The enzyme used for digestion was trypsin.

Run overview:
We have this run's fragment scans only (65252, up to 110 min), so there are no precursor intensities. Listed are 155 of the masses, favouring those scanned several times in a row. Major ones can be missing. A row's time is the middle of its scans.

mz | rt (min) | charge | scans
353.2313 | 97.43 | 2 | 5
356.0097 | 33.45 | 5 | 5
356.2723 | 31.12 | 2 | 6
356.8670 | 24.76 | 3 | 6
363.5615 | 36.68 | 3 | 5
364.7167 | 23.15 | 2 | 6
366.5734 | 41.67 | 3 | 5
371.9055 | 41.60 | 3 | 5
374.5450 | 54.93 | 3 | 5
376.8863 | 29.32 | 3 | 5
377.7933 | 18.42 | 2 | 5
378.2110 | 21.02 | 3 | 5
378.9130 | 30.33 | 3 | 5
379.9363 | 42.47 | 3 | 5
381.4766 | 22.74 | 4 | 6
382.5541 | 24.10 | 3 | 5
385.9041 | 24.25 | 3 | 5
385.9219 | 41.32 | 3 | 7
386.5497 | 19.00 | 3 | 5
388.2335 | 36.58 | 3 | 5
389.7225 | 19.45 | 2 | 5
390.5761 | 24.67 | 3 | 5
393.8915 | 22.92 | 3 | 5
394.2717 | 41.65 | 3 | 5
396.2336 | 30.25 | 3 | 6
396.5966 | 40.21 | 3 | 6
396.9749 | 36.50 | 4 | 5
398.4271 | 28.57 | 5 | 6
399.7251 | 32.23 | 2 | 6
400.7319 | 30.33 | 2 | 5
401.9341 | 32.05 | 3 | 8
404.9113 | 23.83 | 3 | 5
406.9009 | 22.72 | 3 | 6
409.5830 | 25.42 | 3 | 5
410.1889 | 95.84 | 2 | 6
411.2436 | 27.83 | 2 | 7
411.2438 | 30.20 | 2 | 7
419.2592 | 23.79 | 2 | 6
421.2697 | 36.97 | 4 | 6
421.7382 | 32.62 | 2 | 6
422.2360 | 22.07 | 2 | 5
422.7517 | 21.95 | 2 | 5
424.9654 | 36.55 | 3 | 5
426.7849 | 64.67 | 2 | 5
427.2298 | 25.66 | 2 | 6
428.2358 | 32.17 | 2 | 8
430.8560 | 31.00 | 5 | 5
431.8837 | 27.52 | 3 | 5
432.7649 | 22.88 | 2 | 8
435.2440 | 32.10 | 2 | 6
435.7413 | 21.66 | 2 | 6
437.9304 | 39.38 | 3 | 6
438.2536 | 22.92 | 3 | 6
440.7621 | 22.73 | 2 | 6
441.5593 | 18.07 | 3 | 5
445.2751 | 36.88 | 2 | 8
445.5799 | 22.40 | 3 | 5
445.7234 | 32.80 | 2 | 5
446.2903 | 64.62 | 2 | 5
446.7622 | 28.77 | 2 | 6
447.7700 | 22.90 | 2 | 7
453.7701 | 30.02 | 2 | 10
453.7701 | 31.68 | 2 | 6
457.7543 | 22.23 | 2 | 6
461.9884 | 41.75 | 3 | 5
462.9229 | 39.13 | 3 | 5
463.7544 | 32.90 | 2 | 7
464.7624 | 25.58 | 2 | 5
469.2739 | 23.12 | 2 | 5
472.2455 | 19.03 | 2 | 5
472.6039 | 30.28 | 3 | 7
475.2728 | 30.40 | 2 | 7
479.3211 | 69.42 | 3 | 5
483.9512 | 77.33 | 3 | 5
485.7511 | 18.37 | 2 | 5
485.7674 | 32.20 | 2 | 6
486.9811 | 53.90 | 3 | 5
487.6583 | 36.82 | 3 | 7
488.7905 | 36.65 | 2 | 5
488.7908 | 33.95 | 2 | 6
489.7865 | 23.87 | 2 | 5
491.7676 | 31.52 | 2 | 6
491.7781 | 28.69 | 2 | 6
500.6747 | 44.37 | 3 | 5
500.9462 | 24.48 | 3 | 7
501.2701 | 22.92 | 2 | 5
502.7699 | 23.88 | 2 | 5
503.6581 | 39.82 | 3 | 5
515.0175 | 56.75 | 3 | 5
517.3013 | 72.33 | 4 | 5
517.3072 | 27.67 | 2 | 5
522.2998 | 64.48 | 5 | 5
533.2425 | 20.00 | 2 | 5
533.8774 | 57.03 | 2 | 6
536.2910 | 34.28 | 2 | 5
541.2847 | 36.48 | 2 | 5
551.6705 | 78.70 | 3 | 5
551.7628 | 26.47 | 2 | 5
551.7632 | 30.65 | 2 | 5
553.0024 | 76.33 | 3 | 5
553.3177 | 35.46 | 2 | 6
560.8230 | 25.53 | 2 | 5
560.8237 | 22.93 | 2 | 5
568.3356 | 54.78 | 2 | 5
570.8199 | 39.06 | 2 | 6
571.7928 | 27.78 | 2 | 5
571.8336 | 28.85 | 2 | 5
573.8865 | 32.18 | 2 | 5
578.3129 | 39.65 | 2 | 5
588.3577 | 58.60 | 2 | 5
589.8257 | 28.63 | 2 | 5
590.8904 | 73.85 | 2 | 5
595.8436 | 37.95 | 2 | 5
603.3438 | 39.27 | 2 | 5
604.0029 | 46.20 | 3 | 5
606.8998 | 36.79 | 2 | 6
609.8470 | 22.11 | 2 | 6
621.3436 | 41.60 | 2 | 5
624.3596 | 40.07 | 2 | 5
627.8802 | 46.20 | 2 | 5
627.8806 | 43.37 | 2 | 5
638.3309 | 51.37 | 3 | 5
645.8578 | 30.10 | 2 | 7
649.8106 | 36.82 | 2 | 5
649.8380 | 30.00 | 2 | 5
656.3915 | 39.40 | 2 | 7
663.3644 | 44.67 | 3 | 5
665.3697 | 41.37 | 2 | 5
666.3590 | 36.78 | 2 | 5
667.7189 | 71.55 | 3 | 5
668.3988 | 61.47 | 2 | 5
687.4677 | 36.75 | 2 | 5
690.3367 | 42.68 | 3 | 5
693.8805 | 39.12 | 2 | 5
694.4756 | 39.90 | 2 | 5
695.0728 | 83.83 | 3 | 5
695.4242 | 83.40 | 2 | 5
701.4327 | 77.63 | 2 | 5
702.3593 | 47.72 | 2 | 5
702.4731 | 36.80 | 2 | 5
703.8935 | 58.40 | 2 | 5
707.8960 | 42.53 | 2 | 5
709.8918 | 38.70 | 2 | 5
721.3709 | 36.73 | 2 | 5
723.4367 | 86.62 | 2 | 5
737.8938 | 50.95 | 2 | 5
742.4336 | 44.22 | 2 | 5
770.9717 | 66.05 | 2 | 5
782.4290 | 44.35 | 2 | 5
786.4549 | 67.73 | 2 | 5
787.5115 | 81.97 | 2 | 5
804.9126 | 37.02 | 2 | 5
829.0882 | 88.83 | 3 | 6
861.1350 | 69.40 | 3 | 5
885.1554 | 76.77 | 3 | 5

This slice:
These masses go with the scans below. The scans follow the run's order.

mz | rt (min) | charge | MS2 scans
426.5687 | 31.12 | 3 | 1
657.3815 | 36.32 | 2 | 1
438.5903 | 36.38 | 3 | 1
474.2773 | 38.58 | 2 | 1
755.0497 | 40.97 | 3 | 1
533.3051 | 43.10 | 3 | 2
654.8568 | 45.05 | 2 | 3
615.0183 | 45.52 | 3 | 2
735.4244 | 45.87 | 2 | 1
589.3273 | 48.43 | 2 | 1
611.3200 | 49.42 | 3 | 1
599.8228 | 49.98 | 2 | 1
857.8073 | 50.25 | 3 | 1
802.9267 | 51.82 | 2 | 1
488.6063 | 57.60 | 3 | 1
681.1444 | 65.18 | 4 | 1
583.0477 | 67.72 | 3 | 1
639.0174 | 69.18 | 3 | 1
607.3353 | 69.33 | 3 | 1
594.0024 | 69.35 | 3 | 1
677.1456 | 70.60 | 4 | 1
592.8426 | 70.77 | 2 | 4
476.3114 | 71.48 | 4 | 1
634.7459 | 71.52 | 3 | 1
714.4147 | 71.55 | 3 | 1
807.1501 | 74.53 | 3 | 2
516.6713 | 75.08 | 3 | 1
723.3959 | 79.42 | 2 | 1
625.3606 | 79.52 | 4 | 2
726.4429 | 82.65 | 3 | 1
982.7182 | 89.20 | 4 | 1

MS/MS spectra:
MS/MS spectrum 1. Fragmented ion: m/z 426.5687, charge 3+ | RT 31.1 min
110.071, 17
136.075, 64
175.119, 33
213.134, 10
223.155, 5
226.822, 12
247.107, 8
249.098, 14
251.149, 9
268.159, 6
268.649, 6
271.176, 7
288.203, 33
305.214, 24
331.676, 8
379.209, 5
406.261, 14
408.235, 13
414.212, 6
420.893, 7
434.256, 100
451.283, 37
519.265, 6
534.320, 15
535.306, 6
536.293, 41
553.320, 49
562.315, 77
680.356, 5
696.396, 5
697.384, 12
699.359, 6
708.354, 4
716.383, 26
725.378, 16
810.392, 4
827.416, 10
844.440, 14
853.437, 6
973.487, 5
Peptide call: (+304.21)-EQYQHLR
Match confidence: 0.99
Fragment annotation: 434.256 [b1], 562.315 [b2], 136.075 [immonium Y], 553.320 [y4], 536.293 [y4-NH3], 175.119 [y1], 288.203 [y2], 716.383 [y5], 305.214 [tag ion], 110.071 [immonium H], 725.378 [b3], 534.320 [a2], 406.261 [a1], 844.440 [y6], 408.235 [y3-NH3], 697.384 [a3], 827.416 [y6-NH3], 213.134 [y3++], 251.149 [internal HL], 420.893 [precursor-NH3+++], 271.176 [y2-NH3], 414.212 [y6-NH3++], 699.359 [y5-NH3], 268.649 [y4-NH3++], 535.306 [y4-H2O], 853.437 [b4], 223.155 [internal HL-CO], 379.209 [internal QHL], 708.354 [b3-NH3]

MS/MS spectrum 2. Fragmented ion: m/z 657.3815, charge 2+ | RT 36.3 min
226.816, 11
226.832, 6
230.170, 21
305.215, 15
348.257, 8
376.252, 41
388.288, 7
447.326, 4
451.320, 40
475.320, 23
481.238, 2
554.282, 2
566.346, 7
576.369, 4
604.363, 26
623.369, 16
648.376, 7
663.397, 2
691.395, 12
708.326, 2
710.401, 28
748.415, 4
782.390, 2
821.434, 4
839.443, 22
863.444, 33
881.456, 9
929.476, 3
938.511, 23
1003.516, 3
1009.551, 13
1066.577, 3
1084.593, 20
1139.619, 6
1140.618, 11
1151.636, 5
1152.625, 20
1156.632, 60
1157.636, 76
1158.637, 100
Peptide call: (+304.21)-AVESGDK(+304.21)
Match confidence: 0.99
Fragment annotation: 376.252 [b1], 451.320 [y1], 863.444 [b6], 710.401 [y4], 604.363 [b3], 938.511 [y6], 475.320 [b2], 839.443 [y5], 623.369 [y3], 305.215 [tag ion], 691.395 [b4], 348.257 [a1], 566.346 [y2], 648.376 [precursor-H2O++], 748.415 [b5], 821.434 [y5-H2O], 447.326 [a2], 576.369 [a3], 663.397 [a4]

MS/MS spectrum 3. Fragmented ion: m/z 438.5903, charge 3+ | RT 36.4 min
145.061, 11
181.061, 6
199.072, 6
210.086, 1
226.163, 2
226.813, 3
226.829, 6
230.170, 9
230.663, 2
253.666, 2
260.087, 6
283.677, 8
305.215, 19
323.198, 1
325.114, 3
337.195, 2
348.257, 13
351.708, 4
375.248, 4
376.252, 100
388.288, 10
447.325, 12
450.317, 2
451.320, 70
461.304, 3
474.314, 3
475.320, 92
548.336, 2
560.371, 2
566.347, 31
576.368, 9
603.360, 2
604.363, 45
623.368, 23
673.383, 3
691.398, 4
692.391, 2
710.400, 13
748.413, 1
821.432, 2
Same neutral mass as scan 2, in a different charge state and at about the same time. Shared peaks include scan 2's b2, b3, b4, b5, y1, y2, y3 and y4.
Peptide call: (+304.21)-AVESGDK(+304.21)
Match confidence: 0.99
Fragment annotation: 376.252 [b1], 475.320 [b2], 451.320 [y1], 604.363 [b3], 566.347 [y2], 623.368 [y3], 305.215 [tag ion], 348.257 [a1], 710.400 [y4], 447.325 [a2], 145.061 [internal SG], 576.368 [a3], 283.677 [y2++], 260.087 [internal SGD], 691.398 [b4], 673.383 [b4-H2O], 692.391 [y4-H2O], 821.432 [y5-H2O], 548.336 [y2-H2O], 226.163 [y1++], 748.413 [b5]

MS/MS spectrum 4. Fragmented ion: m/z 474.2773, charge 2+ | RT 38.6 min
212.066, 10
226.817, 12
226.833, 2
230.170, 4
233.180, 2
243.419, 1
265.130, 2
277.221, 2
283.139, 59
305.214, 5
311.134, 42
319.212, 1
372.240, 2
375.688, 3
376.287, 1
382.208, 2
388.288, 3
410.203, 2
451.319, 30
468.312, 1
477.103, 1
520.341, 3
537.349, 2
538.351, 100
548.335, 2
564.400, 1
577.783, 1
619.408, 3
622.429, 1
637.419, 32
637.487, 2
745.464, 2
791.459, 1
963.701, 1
Peptide call: unknown

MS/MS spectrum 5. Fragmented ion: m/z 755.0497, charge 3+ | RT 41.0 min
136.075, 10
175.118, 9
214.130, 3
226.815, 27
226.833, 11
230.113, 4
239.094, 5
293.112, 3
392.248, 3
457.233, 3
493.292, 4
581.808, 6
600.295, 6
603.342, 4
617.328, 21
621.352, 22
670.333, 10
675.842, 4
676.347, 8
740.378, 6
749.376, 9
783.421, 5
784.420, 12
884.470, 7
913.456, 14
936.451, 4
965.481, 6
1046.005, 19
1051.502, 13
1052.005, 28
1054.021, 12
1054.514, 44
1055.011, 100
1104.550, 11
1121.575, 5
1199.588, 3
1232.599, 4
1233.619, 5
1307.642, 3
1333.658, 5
Peptide call: (+304.21)-STQYETQGYTINNAGRR
Match confidence: 0.99
Fragment annotation: 621.352 [b3], 913.456 [b5], 784.420 [b4], 1104.550 [y10-NH3], 136.075 [immonium Y], 670.333 [y6-NH3], 175.118 [y1], 749.376 [precursor-NH3+++], 884.470 [y8-NH3], 740.378 [y13++], 783.421 [y7-NH3], 1333.658 [y12-NH3], 1121.575 [y10], 1232.599 [y11-NH3], 675.842 [y12++], 936.451 [y16++], 493.292 [b2], 603.342 [b3-H2O], 392.248 [b1], 1199.588 [b8]

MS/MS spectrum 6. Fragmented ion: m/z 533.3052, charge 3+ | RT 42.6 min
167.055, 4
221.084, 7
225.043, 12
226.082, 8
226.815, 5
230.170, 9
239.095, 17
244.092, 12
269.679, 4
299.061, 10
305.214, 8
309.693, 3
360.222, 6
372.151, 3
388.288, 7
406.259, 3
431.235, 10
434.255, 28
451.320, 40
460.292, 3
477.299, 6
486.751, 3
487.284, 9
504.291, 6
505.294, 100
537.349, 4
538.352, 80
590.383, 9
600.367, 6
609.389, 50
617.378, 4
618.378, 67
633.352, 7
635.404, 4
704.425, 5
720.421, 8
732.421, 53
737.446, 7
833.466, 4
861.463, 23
Peptide call: (+304.21)-EALNEQASK(+304.21)
Match confidence: 0.99
Fragment annotation: 505.294 [b2], 538.352 [y2], 618.378 [b3], 732.421 [b4], 609.389 [y3], 451.320 [y1], 434.255 [b1], 861.463 [b5], 244.092 [internal NE], 590.383 [a3], 487.284 [b2-H2O], 720.421 [y4-NH3], 226.082 [internal NE-H2O], 305.214 [tag ion], 737.446 [y4], 360.222 [y4-H2O++], 477.299 [a2], 600.367 [b3-H2O], 704.425 [a4], 833.466 [a5], 269.679 [y2++], 372.151 [internal NEQ], 406.259 [a1]

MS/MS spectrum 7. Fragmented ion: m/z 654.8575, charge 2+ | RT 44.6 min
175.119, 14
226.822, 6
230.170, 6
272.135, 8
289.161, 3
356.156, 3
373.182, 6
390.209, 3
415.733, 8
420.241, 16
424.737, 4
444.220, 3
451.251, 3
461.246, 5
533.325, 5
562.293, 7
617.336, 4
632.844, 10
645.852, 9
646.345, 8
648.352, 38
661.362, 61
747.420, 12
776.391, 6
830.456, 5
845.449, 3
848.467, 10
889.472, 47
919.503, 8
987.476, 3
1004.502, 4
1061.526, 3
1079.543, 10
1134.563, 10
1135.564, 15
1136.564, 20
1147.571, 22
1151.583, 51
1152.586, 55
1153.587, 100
Peptide call: (+304.21)-DLDVTATNR
Match confidence: 0.99
Fragment annotation: 661.362 [y6], 889.472 [y8], 648.352 [b3], 420.241 [b1], 175.119 [y1], 747.420 [b4], 848.467 [b5], 645.852 [precursor-H2O++], 646.345 [precursor-NH3++], 272.135 [y2-NH3], 919.503 [b6], 562.293 [y5], 776.391 [y7], 373.182 [y3-NH3], 461.246 [y4], 830.456 [b5-H2O], 533.325 [b2], 390.209 [y3], 289.161 [y2], 444.220 [y4-NH3]

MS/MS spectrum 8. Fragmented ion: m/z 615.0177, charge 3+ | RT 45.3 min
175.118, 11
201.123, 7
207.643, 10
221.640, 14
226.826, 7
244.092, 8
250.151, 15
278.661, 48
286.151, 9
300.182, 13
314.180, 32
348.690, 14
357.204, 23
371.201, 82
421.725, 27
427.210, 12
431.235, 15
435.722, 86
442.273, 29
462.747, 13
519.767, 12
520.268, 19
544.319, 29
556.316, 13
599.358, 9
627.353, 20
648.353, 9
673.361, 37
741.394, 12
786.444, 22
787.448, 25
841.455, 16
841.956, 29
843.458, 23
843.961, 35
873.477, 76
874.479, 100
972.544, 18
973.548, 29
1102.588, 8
Peptide call: (+304.21)-DVEVSSSEVRK(+304.21)
Match confidence: 0.60
Fragment annotation: 648.353 [b3]
Further peaks fit a co-eluting peptide: (+304.21)-HGGANEVSLEIQQR (3+, m/z 614.66): 175.118 [y1], 431.235 [y3], 544.319 [y4], 556.316 [b3], 627.353 [b4], 673.361 [y5], 741.394 [b5], 786.444 [y6], 873.477 [y7], 972.544 [y8]

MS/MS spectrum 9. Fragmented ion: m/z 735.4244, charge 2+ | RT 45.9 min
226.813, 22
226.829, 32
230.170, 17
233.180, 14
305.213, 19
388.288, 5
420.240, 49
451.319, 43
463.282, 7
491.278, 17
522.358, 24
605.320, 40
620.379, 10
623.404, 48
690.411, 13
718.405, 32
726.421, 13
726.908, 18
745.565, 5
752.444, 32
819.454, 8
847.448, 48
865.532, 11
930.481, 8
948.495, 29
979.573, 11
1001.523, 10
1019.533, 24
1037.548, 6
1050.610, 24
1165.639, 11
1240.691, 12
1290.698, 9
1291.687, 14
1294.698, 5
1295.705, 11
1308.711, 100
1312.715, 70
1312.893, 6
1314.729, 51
Peptide call: (+304.21)-DANLETAK(+304.21)
Match confidence: 0.99
Fragment annotation: 420.240 [b1], 847.448 [b5], 623.404 [y3], 451.319 [y1], 605.320 [b3], 752.444 [y4], 718.405 [b4], 948.495 [b6], 522.358 [y2], 1019.533 [b7], 1050.610 [y7], 305.213 [tag ion], 726.908 [precursor-NH3++], 491.278 [b2], 726.421 [precursor-H2O++], 690.411 [a4], 865.532 [y5], 979.573 [y6], 1001.523 [b7-H2O], 819.454 [a5], 930.481 [b6-H2O], 463.282 [a2]

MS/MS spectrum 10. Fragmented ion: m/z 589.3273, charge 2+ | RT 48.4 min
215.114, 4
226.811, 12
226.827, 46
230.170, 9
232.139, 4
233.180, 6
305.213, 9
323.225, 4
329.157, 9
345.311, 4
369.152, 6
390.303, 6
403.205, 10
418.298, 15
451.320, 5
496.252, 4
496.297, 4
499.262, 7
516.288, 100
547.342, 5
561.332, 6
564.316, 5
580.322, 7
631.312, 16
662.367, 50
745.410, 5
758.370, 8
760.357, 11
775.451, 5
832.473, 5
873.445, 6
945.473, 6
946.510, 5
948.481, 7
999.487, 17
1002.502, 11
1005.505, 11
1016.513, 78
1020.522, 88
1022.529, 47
Peptide call: (+304.21)-IEDLGNGR
Match confidence: 0.99
Fragment annotation: 516.288 [y5], 662.367 [b3], 631.312 [y6], 418.298 [b1], 760.357 [y7], 403.205 [y4], 329.157 [y3-NH3], 305.213 [tag ion], 499.262 [y5-NH3], 580.322 [precursor-H2O++], 390.303 [a1], 547.342 [b2], 775.451 [b4], 832.473 [b5], 946.510 [b6], 232.139 [y2], 215.114 [y2-NH3]

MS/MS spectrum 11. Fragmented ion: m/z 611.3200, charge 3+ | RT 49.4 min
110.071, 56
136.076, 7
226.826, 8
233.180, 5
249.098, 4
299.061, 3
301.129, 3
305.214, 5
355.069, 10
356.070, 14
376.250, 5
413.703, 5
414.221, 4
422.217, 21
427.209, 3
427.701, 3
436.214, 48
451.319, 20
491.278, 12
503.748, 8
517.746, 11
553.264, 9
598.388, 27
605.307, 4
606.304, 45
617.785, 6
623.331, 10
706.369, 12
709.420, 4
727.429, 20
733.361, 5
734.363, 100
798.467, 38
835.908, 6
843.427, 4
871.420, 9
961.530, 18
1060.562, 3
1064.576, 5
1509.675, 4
Peptide call: (+304.21)-ADDQHYAEFK(+304.21)
Match confidence: 0.99
Fragment annotation: 734.363 [b4], 110.071 [immonium H], 436.214 [b5++], 606.304 [b3], 798.467 [y4], 598.388 [y2], 451.319 [y1], 727.429 [y3], 961.530 [y5], 491.278 [b2], 706.369 [a4], 517.746 [b6++], 553.264 [b7++], 871.420 [b5], 136.076 [immonium Y], 617.785 [b8++], 376.250 [b1], 305.214 [tag ion], 709.420 [y3-H2O], 843.427 [a5], 427.701 [b5-NH3++], 301.129 [internal HY], 427.209 [b5-H2O++]

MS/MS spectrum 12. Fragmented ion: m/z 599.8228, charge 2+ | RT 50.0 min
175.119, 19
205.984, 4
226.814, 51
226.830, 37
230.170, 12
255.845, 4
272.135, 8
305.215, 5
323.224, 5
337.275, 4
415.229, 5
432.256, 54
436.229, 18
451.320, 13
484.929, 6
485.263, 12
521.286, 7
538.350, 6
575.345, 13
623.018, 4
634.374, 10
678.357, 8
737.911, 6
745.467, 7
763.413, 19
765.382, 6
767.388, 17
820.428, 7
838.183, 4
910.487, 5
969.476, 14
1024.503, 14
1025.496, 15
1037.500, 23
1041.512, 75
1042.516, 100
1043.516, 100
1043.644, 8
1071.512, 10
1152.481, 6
Peptide call: (+304.21)-SELEFNR
Match confidence: 0.55
Fragment annotation: 763.413 [b4], 175.119 [y1], 436.229 [y3], 634.374 [b3], 678.357 [y5], 272.135 [y2-NH3], 521.286 [b2], 910.487 [b5], 305.215 [tag ion]

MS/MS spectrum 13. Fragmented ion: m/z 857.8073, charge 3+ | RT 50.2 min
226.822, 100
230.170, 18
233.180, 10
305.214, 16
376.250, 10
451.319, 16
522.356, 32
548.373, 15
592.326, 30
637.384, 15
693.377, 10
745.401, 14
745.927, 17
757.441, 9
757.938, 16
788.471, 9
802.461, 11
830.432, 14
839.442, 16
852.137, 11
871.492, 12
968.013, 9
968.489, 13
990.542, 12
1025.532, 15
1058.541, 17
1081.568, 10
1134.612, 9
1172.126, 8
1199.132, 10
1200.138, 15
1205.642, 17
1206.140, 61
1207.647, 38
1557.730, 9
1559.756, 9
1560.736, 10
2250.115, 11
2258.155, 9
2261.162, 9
Peptide call: (+304.21)-ATDTHLDK(+304.21)IESDDAK(+304.21)
Match confidence: 0.99
Fragment annotation: 522.356 [y2], 592.326 [b3], 745.927 [b8++], 1058.541 [b7], 305.214 [tag ion], 451.319 [y1], 839.442 [y5], 757.938 [y8++ isotope], 637.384 [y3], 1025.532 [b13++], 830.432 [b5], 968.489 [y6], 871.492 [y10++], 990.542 [y12++], 802.461 [b9++], 852.137 [precursor-NH3+++], 376.250 [b1], 693.377 [b4], 1081.568 [y7], 968.013 [b12++], 757.441 [y8++]

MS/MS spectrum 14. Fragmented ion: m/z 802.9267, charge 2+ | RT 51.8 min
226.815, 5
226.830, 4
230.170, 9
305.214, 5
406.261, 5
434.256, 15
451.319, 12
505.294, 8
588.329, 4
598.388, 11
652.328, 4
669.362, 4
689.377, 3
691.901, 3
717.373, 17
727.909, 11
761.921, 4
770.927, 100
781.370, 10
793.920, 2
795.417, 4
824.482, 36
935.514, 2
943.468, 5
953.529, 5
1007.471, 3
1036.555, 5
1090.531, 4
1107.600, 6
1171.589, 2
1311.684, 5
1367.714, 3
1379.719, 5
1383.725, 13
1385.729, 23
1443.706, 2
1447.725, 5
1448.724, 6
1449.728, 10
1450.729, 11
Peptide call: (+304.21)-EAM(+15.99)EPEFK(+304.21)
Match confidence: 0.99
Fragment annotation: 770.927 [precursor-CH4SO++], 824.482 [y4], 717.373 [b4-CH4SO], 434.256 [b1], 451.319 [y1], 598.388 [y2], 781.370 [b4], 505.294 [b2], 1107.600 [y7-CH4SO], 943.468 [b6-CH4SO], 953.529 [y5], 305.214 [tag ion], 1036.555 [y6-CH4SO], 406.261 [a1], 588.329 [b3-CH4SO], 652.328 [b3], 1090.531 [b7-CH4SO], 1007.471 [b6], 1171.589 [y7], 935.514 [y5-H2O], 793.920 [precursor-H2O++]

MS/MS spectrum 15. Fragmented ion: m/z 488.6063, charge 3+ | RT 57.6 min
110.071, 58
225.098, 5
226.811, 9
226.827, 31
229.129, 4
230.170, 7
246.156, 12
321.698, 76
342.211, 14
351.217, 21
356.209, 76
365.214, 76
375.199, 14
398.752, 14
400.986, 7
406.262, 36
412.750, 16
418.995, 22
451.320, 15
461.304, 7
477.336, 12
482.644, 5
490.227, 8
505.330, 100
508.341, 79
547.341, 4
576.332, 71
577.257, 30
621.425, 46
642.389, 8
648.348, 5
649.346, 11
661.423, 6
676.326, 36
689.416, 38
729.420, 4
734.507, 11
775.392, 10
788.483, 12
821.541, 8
Peptide call: (+304.21)-VGDIVVSDEAR
Match confidence: 0.99
Fragment annotation: 576.332 [b3], 689.416 [b4], 676.326 [y6], 577.257 [y5], 375.199 [y3], 246.156 [y2], 788.483 [b5], 775.392 [y7], 490.227 [y4], 461.304 [b2], 661.423 [a4], 229.129 [y2-NH3]
Further peaks fit a co-eluting peptide: (+304.21)-TVHSLLGK(+304.21) (3+, m/z 488.31): 451.320 [y1], 505.330 [b2], 508.341 [y2], 621.425 [y3], 642.389 [b3], 729.420 [b4], 734.507 [y4], 821.541 [y5]

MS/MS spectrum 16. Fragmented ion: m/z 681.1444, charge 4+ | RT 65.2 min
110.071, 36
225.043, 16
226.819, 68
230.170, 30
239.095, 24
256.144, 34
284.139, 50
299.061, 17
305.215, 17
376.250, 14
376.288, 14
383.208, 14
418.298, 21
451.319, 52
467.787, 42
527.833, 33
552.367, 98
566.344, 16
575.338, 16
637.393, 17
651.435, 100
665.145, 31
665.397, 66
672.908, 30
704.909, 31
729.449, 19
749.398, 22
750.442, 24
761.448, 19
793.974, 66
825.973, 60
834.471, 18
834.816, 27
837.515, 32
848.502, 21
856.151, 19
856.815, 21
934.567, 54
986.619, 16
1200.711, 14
Peptide call: (+304.21)-LGM(+15.99)K(+304.21)PGEAIEHPWVTK(+304.21)
Match confidence: 0.99
Fragment annotation: 651.435 [y3], 552.367 [y2], 665.397 [precursor-CH4SO++++ isotope], 825.973 [b10++], 934.567 [y5], 451.319 [y1], 284.139 [internal PW], 467.787 [y5++], 110.071 [immonium H], 256.144 [internal PW-CO], 527.833 [b4++], 837.515 [y4], 704.909 [b8++], 665.145 [precursor-CH4SO++++], 418.298 [b1], 761.448 [b9++], 305.215 [tag ion], 383.208 [internal PWV]

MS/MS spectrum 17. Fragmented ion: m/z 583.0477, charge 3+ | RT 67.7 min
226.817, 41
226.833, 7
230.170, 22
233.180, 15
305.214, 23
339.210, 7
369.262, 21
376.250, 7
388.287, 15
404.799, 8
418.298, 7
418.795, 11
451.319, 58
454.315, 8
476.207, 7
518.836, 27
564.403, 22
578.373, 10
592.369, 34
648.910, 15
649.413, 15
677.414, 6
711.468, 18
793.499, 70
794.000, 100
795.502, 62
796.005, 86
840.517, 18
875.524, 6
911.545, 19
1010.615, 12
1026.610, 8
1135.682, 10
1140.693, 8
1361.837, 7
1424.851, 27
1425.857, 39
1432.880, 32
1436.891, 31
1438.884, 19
Peptide call: (+304.21)-K(+304.21)VAEFLK(+304.21)
Match confidence: 0.99
Fragment annotation: 451.319 [y1], 592.369 [b5++], 518.836 [b4++], 305.214 [tag ion], 564.403 [y2], 369.262 [b1++], 911.545 [y5], 711.468 [y3], 840.517 [y4], 649.413 [b6++ isotope], 648.910 [b6++], 1010.615 [y6], 418.795 [b2++], 454.315 [b3++]

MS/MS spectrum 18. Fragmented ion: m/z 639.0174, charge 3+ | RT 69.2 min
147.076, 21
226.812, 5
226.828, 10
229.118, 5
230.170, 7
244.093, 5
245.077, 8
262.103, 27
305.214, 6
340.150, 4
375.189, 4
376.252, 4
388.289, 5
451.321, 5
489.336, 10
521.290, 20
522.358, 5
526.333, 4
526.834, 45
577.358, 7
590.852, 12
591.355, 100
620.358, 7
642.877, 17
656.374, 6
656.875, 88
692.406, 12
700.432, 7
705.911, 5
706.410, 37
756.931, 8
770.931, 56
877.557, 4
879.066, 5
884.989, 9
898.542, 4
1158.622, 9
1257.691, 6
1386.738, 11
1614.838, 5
Peptide call: (+304.21)-TDVK(+304.21)EMVELDQ
Match confidence: 0.99
Fragment annotation: 591.355 [b5++], 656.875 [b6++], 770.931 [b8++], 526.834 [b4++], 706.410 [b7++], 262.103 [y2], 147.076 [y1], 521.290 [b2], 884.989 [b10++], 245.077 [y2-NH3], 620.358 [b3], 305.214 [tag ion], 244.093 [y2-H2O], 229.118 [internal VE], 375.189 [y3]

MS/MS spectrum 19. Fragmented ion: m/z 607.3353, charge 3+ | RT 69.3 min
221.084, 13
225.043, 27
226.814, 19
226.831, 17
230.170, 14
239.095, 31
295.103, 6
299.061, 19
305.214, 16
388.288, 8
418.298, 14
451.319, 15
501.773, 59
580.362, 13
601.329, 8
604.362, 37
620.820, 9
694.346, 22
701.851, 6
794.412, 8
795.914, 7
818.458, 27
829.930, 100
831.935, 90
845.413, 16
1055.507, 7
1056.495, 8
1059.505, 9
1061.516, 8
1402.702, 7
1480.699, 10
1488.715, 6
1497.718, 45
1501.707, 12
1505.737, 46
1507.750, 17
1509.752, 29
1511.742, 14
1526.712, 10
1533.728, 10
Peptide call: unassigned

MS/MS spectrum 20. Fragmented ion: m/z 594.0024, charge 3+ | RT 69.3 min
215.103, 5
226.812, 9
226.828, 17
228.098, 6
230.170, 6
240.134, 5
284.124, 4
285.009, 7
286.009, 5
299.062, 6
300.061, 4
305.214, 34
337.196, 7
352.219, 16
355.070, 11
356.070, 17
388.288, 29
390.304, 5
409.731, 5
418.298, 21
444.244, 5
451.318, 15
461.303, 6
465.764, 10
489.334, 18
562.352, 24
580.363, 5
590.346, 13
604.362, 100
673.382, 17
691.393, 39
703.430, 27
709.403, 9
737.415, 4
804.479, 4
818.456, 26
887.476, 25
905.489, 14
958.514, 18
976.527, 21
Peptide call: no reliable match

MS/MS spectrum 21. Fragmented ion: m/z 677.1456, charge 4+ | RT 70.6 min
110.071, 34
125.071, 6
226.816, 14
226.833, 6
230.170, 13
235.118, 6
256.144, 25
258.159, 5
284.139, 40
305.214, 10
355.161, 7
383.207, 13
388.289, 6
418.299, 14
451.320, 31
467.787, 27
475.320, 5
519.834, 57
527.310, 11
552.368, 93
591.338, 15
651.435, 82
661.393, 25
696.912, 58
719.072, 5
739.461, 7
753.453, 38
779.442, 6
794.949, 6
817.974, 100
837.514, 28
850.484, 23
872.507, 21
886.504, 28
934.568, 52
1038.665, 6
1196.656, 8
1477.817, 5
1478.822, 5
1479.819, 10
Against scan 16, this peptide measures about 16.00 Da lighter. Recurring here: scan 16's b1, y1, y2, y3, y4, y5 and y5++. Shifted by that mass, divided by the ion's charge: that scan's b4++ to 519.834, b8++ to 696.912, b9++ to 753.453, b10++ to 817.974.
Peptide call: (+304.21)-LGMK(+304.21)PGEAIEHPWVTK(+304.21)
Match confidence: 0.99
Fragment annotation: 817.974 [b10++], 552.368 [y2], 651.435 [y3], 696.912 [b8++], 519.834 [b4++], 934.568 [y5], 284.139 [internal PW], 753.453 [b9++], 110.071 [immonium H], 451.320 [y1], 837.514 [y4], 886.504 [b11++], 467.787 [y5++], 256.144 [internal PW-CO], 661.393 [b7++], 591.338 [b11+++], 418.299 [b1], 383.207 [internal PWV], 527.310 [y6-H2O++], 305.214 [tag ion], 355.161 [internal PGEA], 1038.665 [b4], 235.118 [internal HP], 475.320 [b2]

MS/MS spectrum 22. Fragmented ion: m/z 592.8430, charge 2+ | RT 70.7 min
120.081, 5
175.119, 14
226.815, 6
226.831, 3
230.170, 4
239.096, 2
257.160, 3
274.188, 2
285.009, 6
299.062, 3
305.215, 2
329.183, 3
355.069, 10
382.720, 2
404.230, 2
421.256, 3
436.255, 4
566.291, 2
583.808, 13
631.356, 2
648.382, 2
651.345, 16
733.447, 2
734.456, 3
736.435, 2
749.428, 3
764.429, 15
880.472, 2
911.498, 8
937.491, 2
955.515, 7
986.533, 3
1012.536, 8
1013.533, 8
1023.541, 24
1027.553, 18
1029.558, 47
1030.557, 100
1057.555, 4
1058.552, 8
Peptide call: (+304.21)-MTNLFVR
Match confidence: 0.99
Fragment annotation: 651.345 [b3], 764.429 [b4], 175.119 [y1], 911.498 [b5], 120.081 [immonium F], 436.255 [b1], 749.428 [y6], 257.160 [y2-NH3], 421.256 [y3], 329.183 [internal TNL], 736.435 [a4], 404.230 [y3-NH3], 631.356 [y5-NH3], 648.382 [y5], 305.215 [tag ion], 274.188 [y2]

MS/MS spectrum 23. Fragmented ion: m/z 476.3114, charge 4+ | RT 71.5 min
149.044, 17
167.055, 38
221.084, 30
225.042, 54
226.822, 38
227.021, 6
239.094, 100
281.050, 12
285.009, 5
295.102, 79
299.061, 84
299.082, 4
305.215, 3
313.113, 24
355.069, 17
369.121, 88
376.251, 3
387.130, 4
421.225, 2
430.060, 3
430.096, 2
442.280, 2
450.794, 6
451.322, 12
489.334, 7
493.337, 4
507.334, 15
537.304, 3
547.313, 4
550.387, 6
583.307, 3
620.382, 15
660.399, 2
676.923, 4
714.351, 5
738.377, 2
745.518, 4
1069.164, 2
Peptide call: (+304.21)-YK(+304.21)LPEIVK(+304.21)
Match confidence: 0.90
Fragment annotation: 620.382 [b5++], 507.334 [b3++], 451.322 [y1], 550.387 [y2], 450.794 [b2++], 676.923 [b6++], 305.215 [tag ion], 442.280 [b2-NH3++]

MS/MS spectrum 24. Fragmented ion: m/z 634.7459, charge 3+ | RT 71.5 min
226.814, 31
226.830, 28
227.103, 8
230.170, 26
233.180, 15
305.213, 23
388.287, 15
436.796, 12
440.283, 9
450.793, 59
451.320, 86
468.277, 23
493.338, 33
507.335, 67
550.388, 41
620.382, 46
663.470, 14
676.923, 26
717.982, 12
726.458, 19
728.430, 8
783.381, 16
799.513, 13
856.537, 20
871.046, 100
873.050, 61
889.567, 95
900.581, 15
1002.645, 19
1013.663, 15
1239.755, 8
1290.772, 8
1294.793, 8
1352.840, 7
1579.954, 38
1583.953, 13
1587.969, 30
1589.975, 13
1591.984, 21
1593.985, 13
Same neutral mass as scan 23, in a different charge state and at about the same time. Recurring here: scan 23's b2++, b3++, b5++, b6++, y1 and y2.
Peptide call: (+304.21)-YK(+304.21)LPEIVK(+304.21)
Match confidence: 0.99
Fragment annotation: 889.567 [y5], 451.320 [y1], 507.335 [b3++], 450.793 [b2++], 620.382 [b5++], 550.388 [y2], 676.923 [b6++], 468.277 [b1], 305.213 [tag ion], 1002.645 [y6], 726.458 [b7++], 1013.663 [b3], 900.581 [b2], 663.470 [y3], 717.982 [y7++], 440.283 [a1], 1239.755 [b5], 227.103 [internal PE], 1352.840 [b6]

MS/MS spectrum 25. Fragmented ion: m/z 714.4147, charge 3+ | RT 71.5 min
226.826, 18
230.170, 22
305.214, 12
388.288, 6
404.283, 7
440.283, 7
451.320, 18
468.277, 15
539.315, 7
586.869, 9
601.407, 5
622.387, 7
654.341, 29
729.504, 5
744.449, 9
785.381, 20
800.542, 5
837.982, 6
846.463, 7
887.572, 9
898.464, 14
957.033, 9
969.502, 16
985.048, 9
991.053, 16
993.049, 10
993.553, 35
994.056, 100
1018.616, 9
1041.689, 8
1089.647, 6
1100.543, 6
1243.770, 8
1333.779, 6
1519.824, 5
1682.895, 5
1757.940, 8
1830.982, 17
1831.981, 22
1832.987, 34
Peptide call: (+304.21)-YADMLAMSAK(+304.21)K(+304.21)
Match confidence: 0.99
Fragment annotation: 654.341 [b3], 785.381 [b4], 451.320 [y1], 969.502 [b6], 468.277 [b1], 898.464 [b5], 305.214 [tag ion], 744.449 [y8++], 586.869 [y5++], 1243.770 [y6], 1041.689 [y4], 440.283 [a1], 622.387 [y6++], 539.315 [b2], 1100.543 [b7]

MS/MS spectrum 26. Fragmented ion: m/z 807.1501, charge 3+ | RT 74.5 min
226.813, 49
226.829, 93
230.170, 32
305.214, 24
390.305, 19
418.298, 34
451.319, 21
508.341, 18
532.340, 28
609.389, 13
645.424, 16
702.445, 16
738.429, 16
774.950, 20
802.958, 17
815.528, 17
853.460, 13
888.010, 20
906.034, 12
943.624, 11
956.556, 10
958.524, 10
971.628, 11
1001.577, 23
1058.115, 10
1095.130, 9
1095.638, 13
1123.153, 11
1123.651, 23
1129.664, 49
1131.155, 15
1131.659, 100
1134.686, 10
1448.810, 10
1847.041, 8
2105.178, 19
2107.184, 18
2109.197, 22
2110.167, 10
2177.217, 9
Peptide call: (+304.21)-INLGIGVYK(+304.21)DETGK(+304.21)
Match confidence: 0.99
Fragment annotation: 418.298 [b1], 532.340 [b2], 305.214 [tag ion], 1001.577 [y13++], 451.319 [y1], 888.010 [y11++], 390.305 [a1], 508.341 [y2], 815.528 [b5], 802.958 [y9++], 702.445 [b4], 738.429 [y4], 645.424 [b3], 609.389 [y3], 853.460 [y5], 906.034 [b11++], 971.628 [b7], 943.624 [a7], 1448.810 [y7], 956.556 [b12++], 1134.686 [b8]

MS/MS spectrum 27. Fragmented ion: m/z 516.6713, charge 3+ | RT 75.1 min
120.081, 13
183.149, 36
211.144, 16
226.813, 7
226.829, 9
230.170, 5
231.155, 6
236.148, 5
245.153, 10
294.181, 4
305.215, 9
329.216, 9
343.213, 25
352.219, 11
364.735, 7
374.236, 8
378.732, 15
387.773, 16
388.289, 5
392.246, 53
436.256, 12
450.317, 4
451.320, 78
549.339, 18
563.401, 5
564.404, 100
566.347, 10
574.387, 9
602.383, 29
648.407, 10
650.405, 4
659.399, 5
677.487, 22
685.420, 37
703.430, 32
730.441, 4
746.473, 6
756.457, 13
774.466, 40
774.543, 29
Peptide call: (+304.21)-SPLTAPILK(+304.21)
Match confidence: 0.99
Fragment annotation: 564.404 [y2], 451.320 [y1], 392.246 [b1], 774.466 [b5], 685.420 [b4-H2O], 183.149 [internal PL-CO], 703.430 [b4], 774.543 [y4], 602.383 [b3], 677.487 [y3], 211.144 [internal PL], 387.773 [y4++], 756.457 [b5-H2O], 305.215 [tag ion], 574.387 [a3], 746.473 [a5]

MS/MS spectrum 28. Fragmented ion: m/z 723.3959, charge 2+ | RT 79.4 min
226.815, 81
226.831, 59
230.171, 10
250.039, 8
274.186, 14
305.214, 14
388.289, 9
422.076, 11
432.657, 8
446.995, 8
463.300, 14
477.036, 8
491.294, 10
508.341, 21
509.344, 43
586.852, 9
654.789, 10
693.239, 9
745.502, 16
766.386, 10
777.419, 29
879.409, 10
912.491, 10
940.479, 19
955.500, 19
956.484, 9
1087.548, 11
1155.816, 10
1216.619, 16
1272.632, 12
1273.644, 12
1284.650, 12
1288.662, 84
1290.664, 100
Peptide call: (+304.21)-WTANYFALR
Match confidence: 0.98
Fragment annotation: 777.419 [b4], 955.500 [y8], 940.479 [b5], 305.214 [tag ion], 463.300 [a1], 1087.548 [b6], 766.386 [y6-NH3], 491.294 [b1], 912.491 [a5]

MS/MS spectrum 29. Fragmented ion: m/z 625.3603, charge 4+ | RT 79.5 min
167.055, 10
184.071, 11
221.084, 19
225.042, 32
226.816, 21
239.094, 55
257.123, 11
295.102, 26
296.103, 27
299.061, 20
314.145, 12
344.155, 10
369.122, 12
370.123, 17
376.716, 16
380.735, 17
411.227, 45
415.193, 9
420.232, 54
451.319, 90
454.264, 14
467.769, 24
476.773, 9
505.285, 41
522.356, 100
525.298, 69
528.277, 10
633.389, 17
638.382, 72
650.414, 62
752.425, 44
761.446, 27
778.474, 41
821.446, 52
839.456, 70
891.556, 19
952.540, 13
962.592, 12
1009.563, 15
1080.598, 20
Peptide call: (+304.21)-GYINSLGALTGGQALQQAK(+304.21)
Match confidence: 0.99
Fragment annotation: 522.356 [y2], 451.319 [y1], 638.382 [b3], 839.456 [b5], 525.298 [b2], 650.414 [y3], 821.446 [b5-H2O], 752.425 [b4], 778.474 [y4], 761.446 [y4-NH3], 1080.598 [b8], 891.556 [y5], 633.389 [y3-NH3], 1009.563 [b7], 952.540 [b6], 962.592 [y6], 314.145 [internal GGQA], 257.123 [internal QQ], 344.155 [internal TGGQ]

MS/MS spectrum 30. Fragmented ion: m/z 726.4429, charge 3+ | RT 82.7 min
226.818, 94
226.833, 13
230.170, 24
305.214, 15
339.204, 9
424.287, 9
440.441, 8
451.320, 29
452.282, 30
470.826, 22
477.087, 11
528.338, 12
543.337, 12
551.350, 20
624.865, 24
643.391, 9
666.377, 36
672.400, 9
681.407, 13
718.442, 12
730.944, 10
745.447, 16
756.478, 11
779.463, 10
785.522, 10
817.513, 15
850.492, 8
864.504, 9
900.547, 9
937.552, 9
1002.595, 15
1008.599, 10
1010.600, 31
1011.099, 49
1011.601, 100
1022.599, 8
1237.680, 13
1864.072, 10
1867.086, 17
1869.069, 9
Peptide call: (+304.21)-FVN(+0.98)ILMVDGK(+304.21)K(+304.21)
Match confidence: 0.99
Fragment annotation: 666.377 [b3], 452.282 [b1], 451.320 [y1], 470.826 [y3++], 551.350 [b2], 305.214 [tag ion], 1237.680 [b8], 528.338 [y4++], 756.478 [y8++], 779.463 [b4], 643.391 [y6++], 424.287 [a1]

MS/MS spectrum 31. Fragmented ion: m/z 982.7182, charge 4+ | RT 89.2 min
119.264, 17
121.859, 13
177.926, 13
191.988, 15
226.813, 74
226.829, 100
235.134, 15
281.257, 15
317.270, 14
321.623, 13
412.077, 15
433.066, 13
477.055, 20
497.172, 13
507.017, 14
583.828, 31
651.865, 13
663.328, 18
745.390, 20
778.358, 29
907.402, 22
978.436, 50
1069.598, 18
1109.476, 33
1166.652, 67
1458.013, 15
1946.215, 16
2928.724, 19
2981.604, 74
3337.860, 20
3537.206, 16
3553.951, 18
Peptide call: (+304.21)-DAGDDEAMFYDEDYVTALEHGLPPTAGLGIGIDR
Match confidence: 0.60
Fragment annotation: 1166.652 [y12], 978.436 [b7], 1109.476 [b8], 583.828 [y12++], 778.358 [b5], 907.402 [b6], 1069.598 [y11], 663.328 [b4]

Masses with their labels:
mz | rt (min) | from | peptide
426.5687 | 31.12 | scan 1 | (+304.21)-EQYQHLR
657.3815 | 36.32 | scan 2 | (+304.21)-AVESGDK(+304.21)
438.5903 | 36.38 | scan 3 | (+304.21)-AVESGDK(+304.21)
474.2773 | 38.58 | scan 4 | unknown
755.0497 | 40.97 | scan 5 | (+304.21)-STQYETQGYTINNAGRR
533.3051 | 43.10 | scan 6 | (+304.21)-EALNEQASK(+304.21)
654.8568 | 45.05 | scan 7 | (+304.21)-DLDVTATNR
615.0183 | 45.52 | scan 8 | (+304.21)-DVEVSSSEVRK(+304.21) (uncertain)
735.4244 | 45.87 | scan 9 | (+304.21)-DANLETAK(+304.21)
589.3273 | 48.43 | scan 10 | (+304.21)-IEDLGNGR
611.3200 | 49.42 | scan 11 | (+304.21)-ADDQHYAEFK(+304.21)
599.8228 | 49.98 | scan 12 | (+304.21)-SELEFNR (uncertain)
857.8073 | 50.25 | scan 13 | (+304.21)-ATDTHLDK(+304.21)IESDDAK(+304.21)
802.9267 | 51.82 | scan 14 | (+304.21)-EAM(+15.99)EPEFK(+304.21)
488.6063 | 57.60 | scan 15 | (+304.21)-VGDIVVSDEAR
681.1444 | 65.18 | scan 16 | (+304.21)-LGM(+15.99)K(+304.21)PGEAIEHPWVTK(+304.21)
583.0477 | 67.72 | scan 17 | (+304.21)-K(+304.21)VAEFLK(+304.21)
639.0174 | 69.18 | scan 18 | (+304.21)-TDVK(+304.21)EMVELDQ
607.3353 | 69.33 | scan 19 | unknown
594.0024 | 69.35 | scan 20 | unknown
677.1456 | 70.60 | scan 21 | (+304.21)-LGMK(+304.21)PGEAIEHPWVTK(+304.21)
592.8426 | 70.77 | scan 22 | (+304.21)-MTNLFVR
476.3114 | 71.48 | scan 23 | (+304.21)-YK(+304.21)LPEIVK(+304.21)
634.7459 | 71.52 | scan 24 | (+304.21)-YK(+304.21)LPEIVK(+304.21)
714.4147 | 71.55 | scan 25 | (+304.21)-YADMLAMSAK(+304.21)K(+304.21)
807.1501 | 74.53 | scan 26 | (+304.21)-INLGIGVYK(+304.21)DETGK(+304.21)
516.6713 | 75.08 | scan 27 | (+304.21)-SPLTAPILK(+304.21)
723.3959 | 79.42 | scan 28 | (+304.21)-WTANYFALR
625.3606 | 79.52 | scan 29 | (+304.21)-GYINSLGALTGGQALQQAK(+304.21)
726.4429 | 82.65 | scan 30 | (+304.21)-FVN(+0.98)ILMVDGK(+304.21)K(+304.21)
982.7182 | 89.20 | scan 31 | (+304.21)-DAGDDEAMFYDEDYVTALEHGLPPTAGLGIGIDR (uncertain)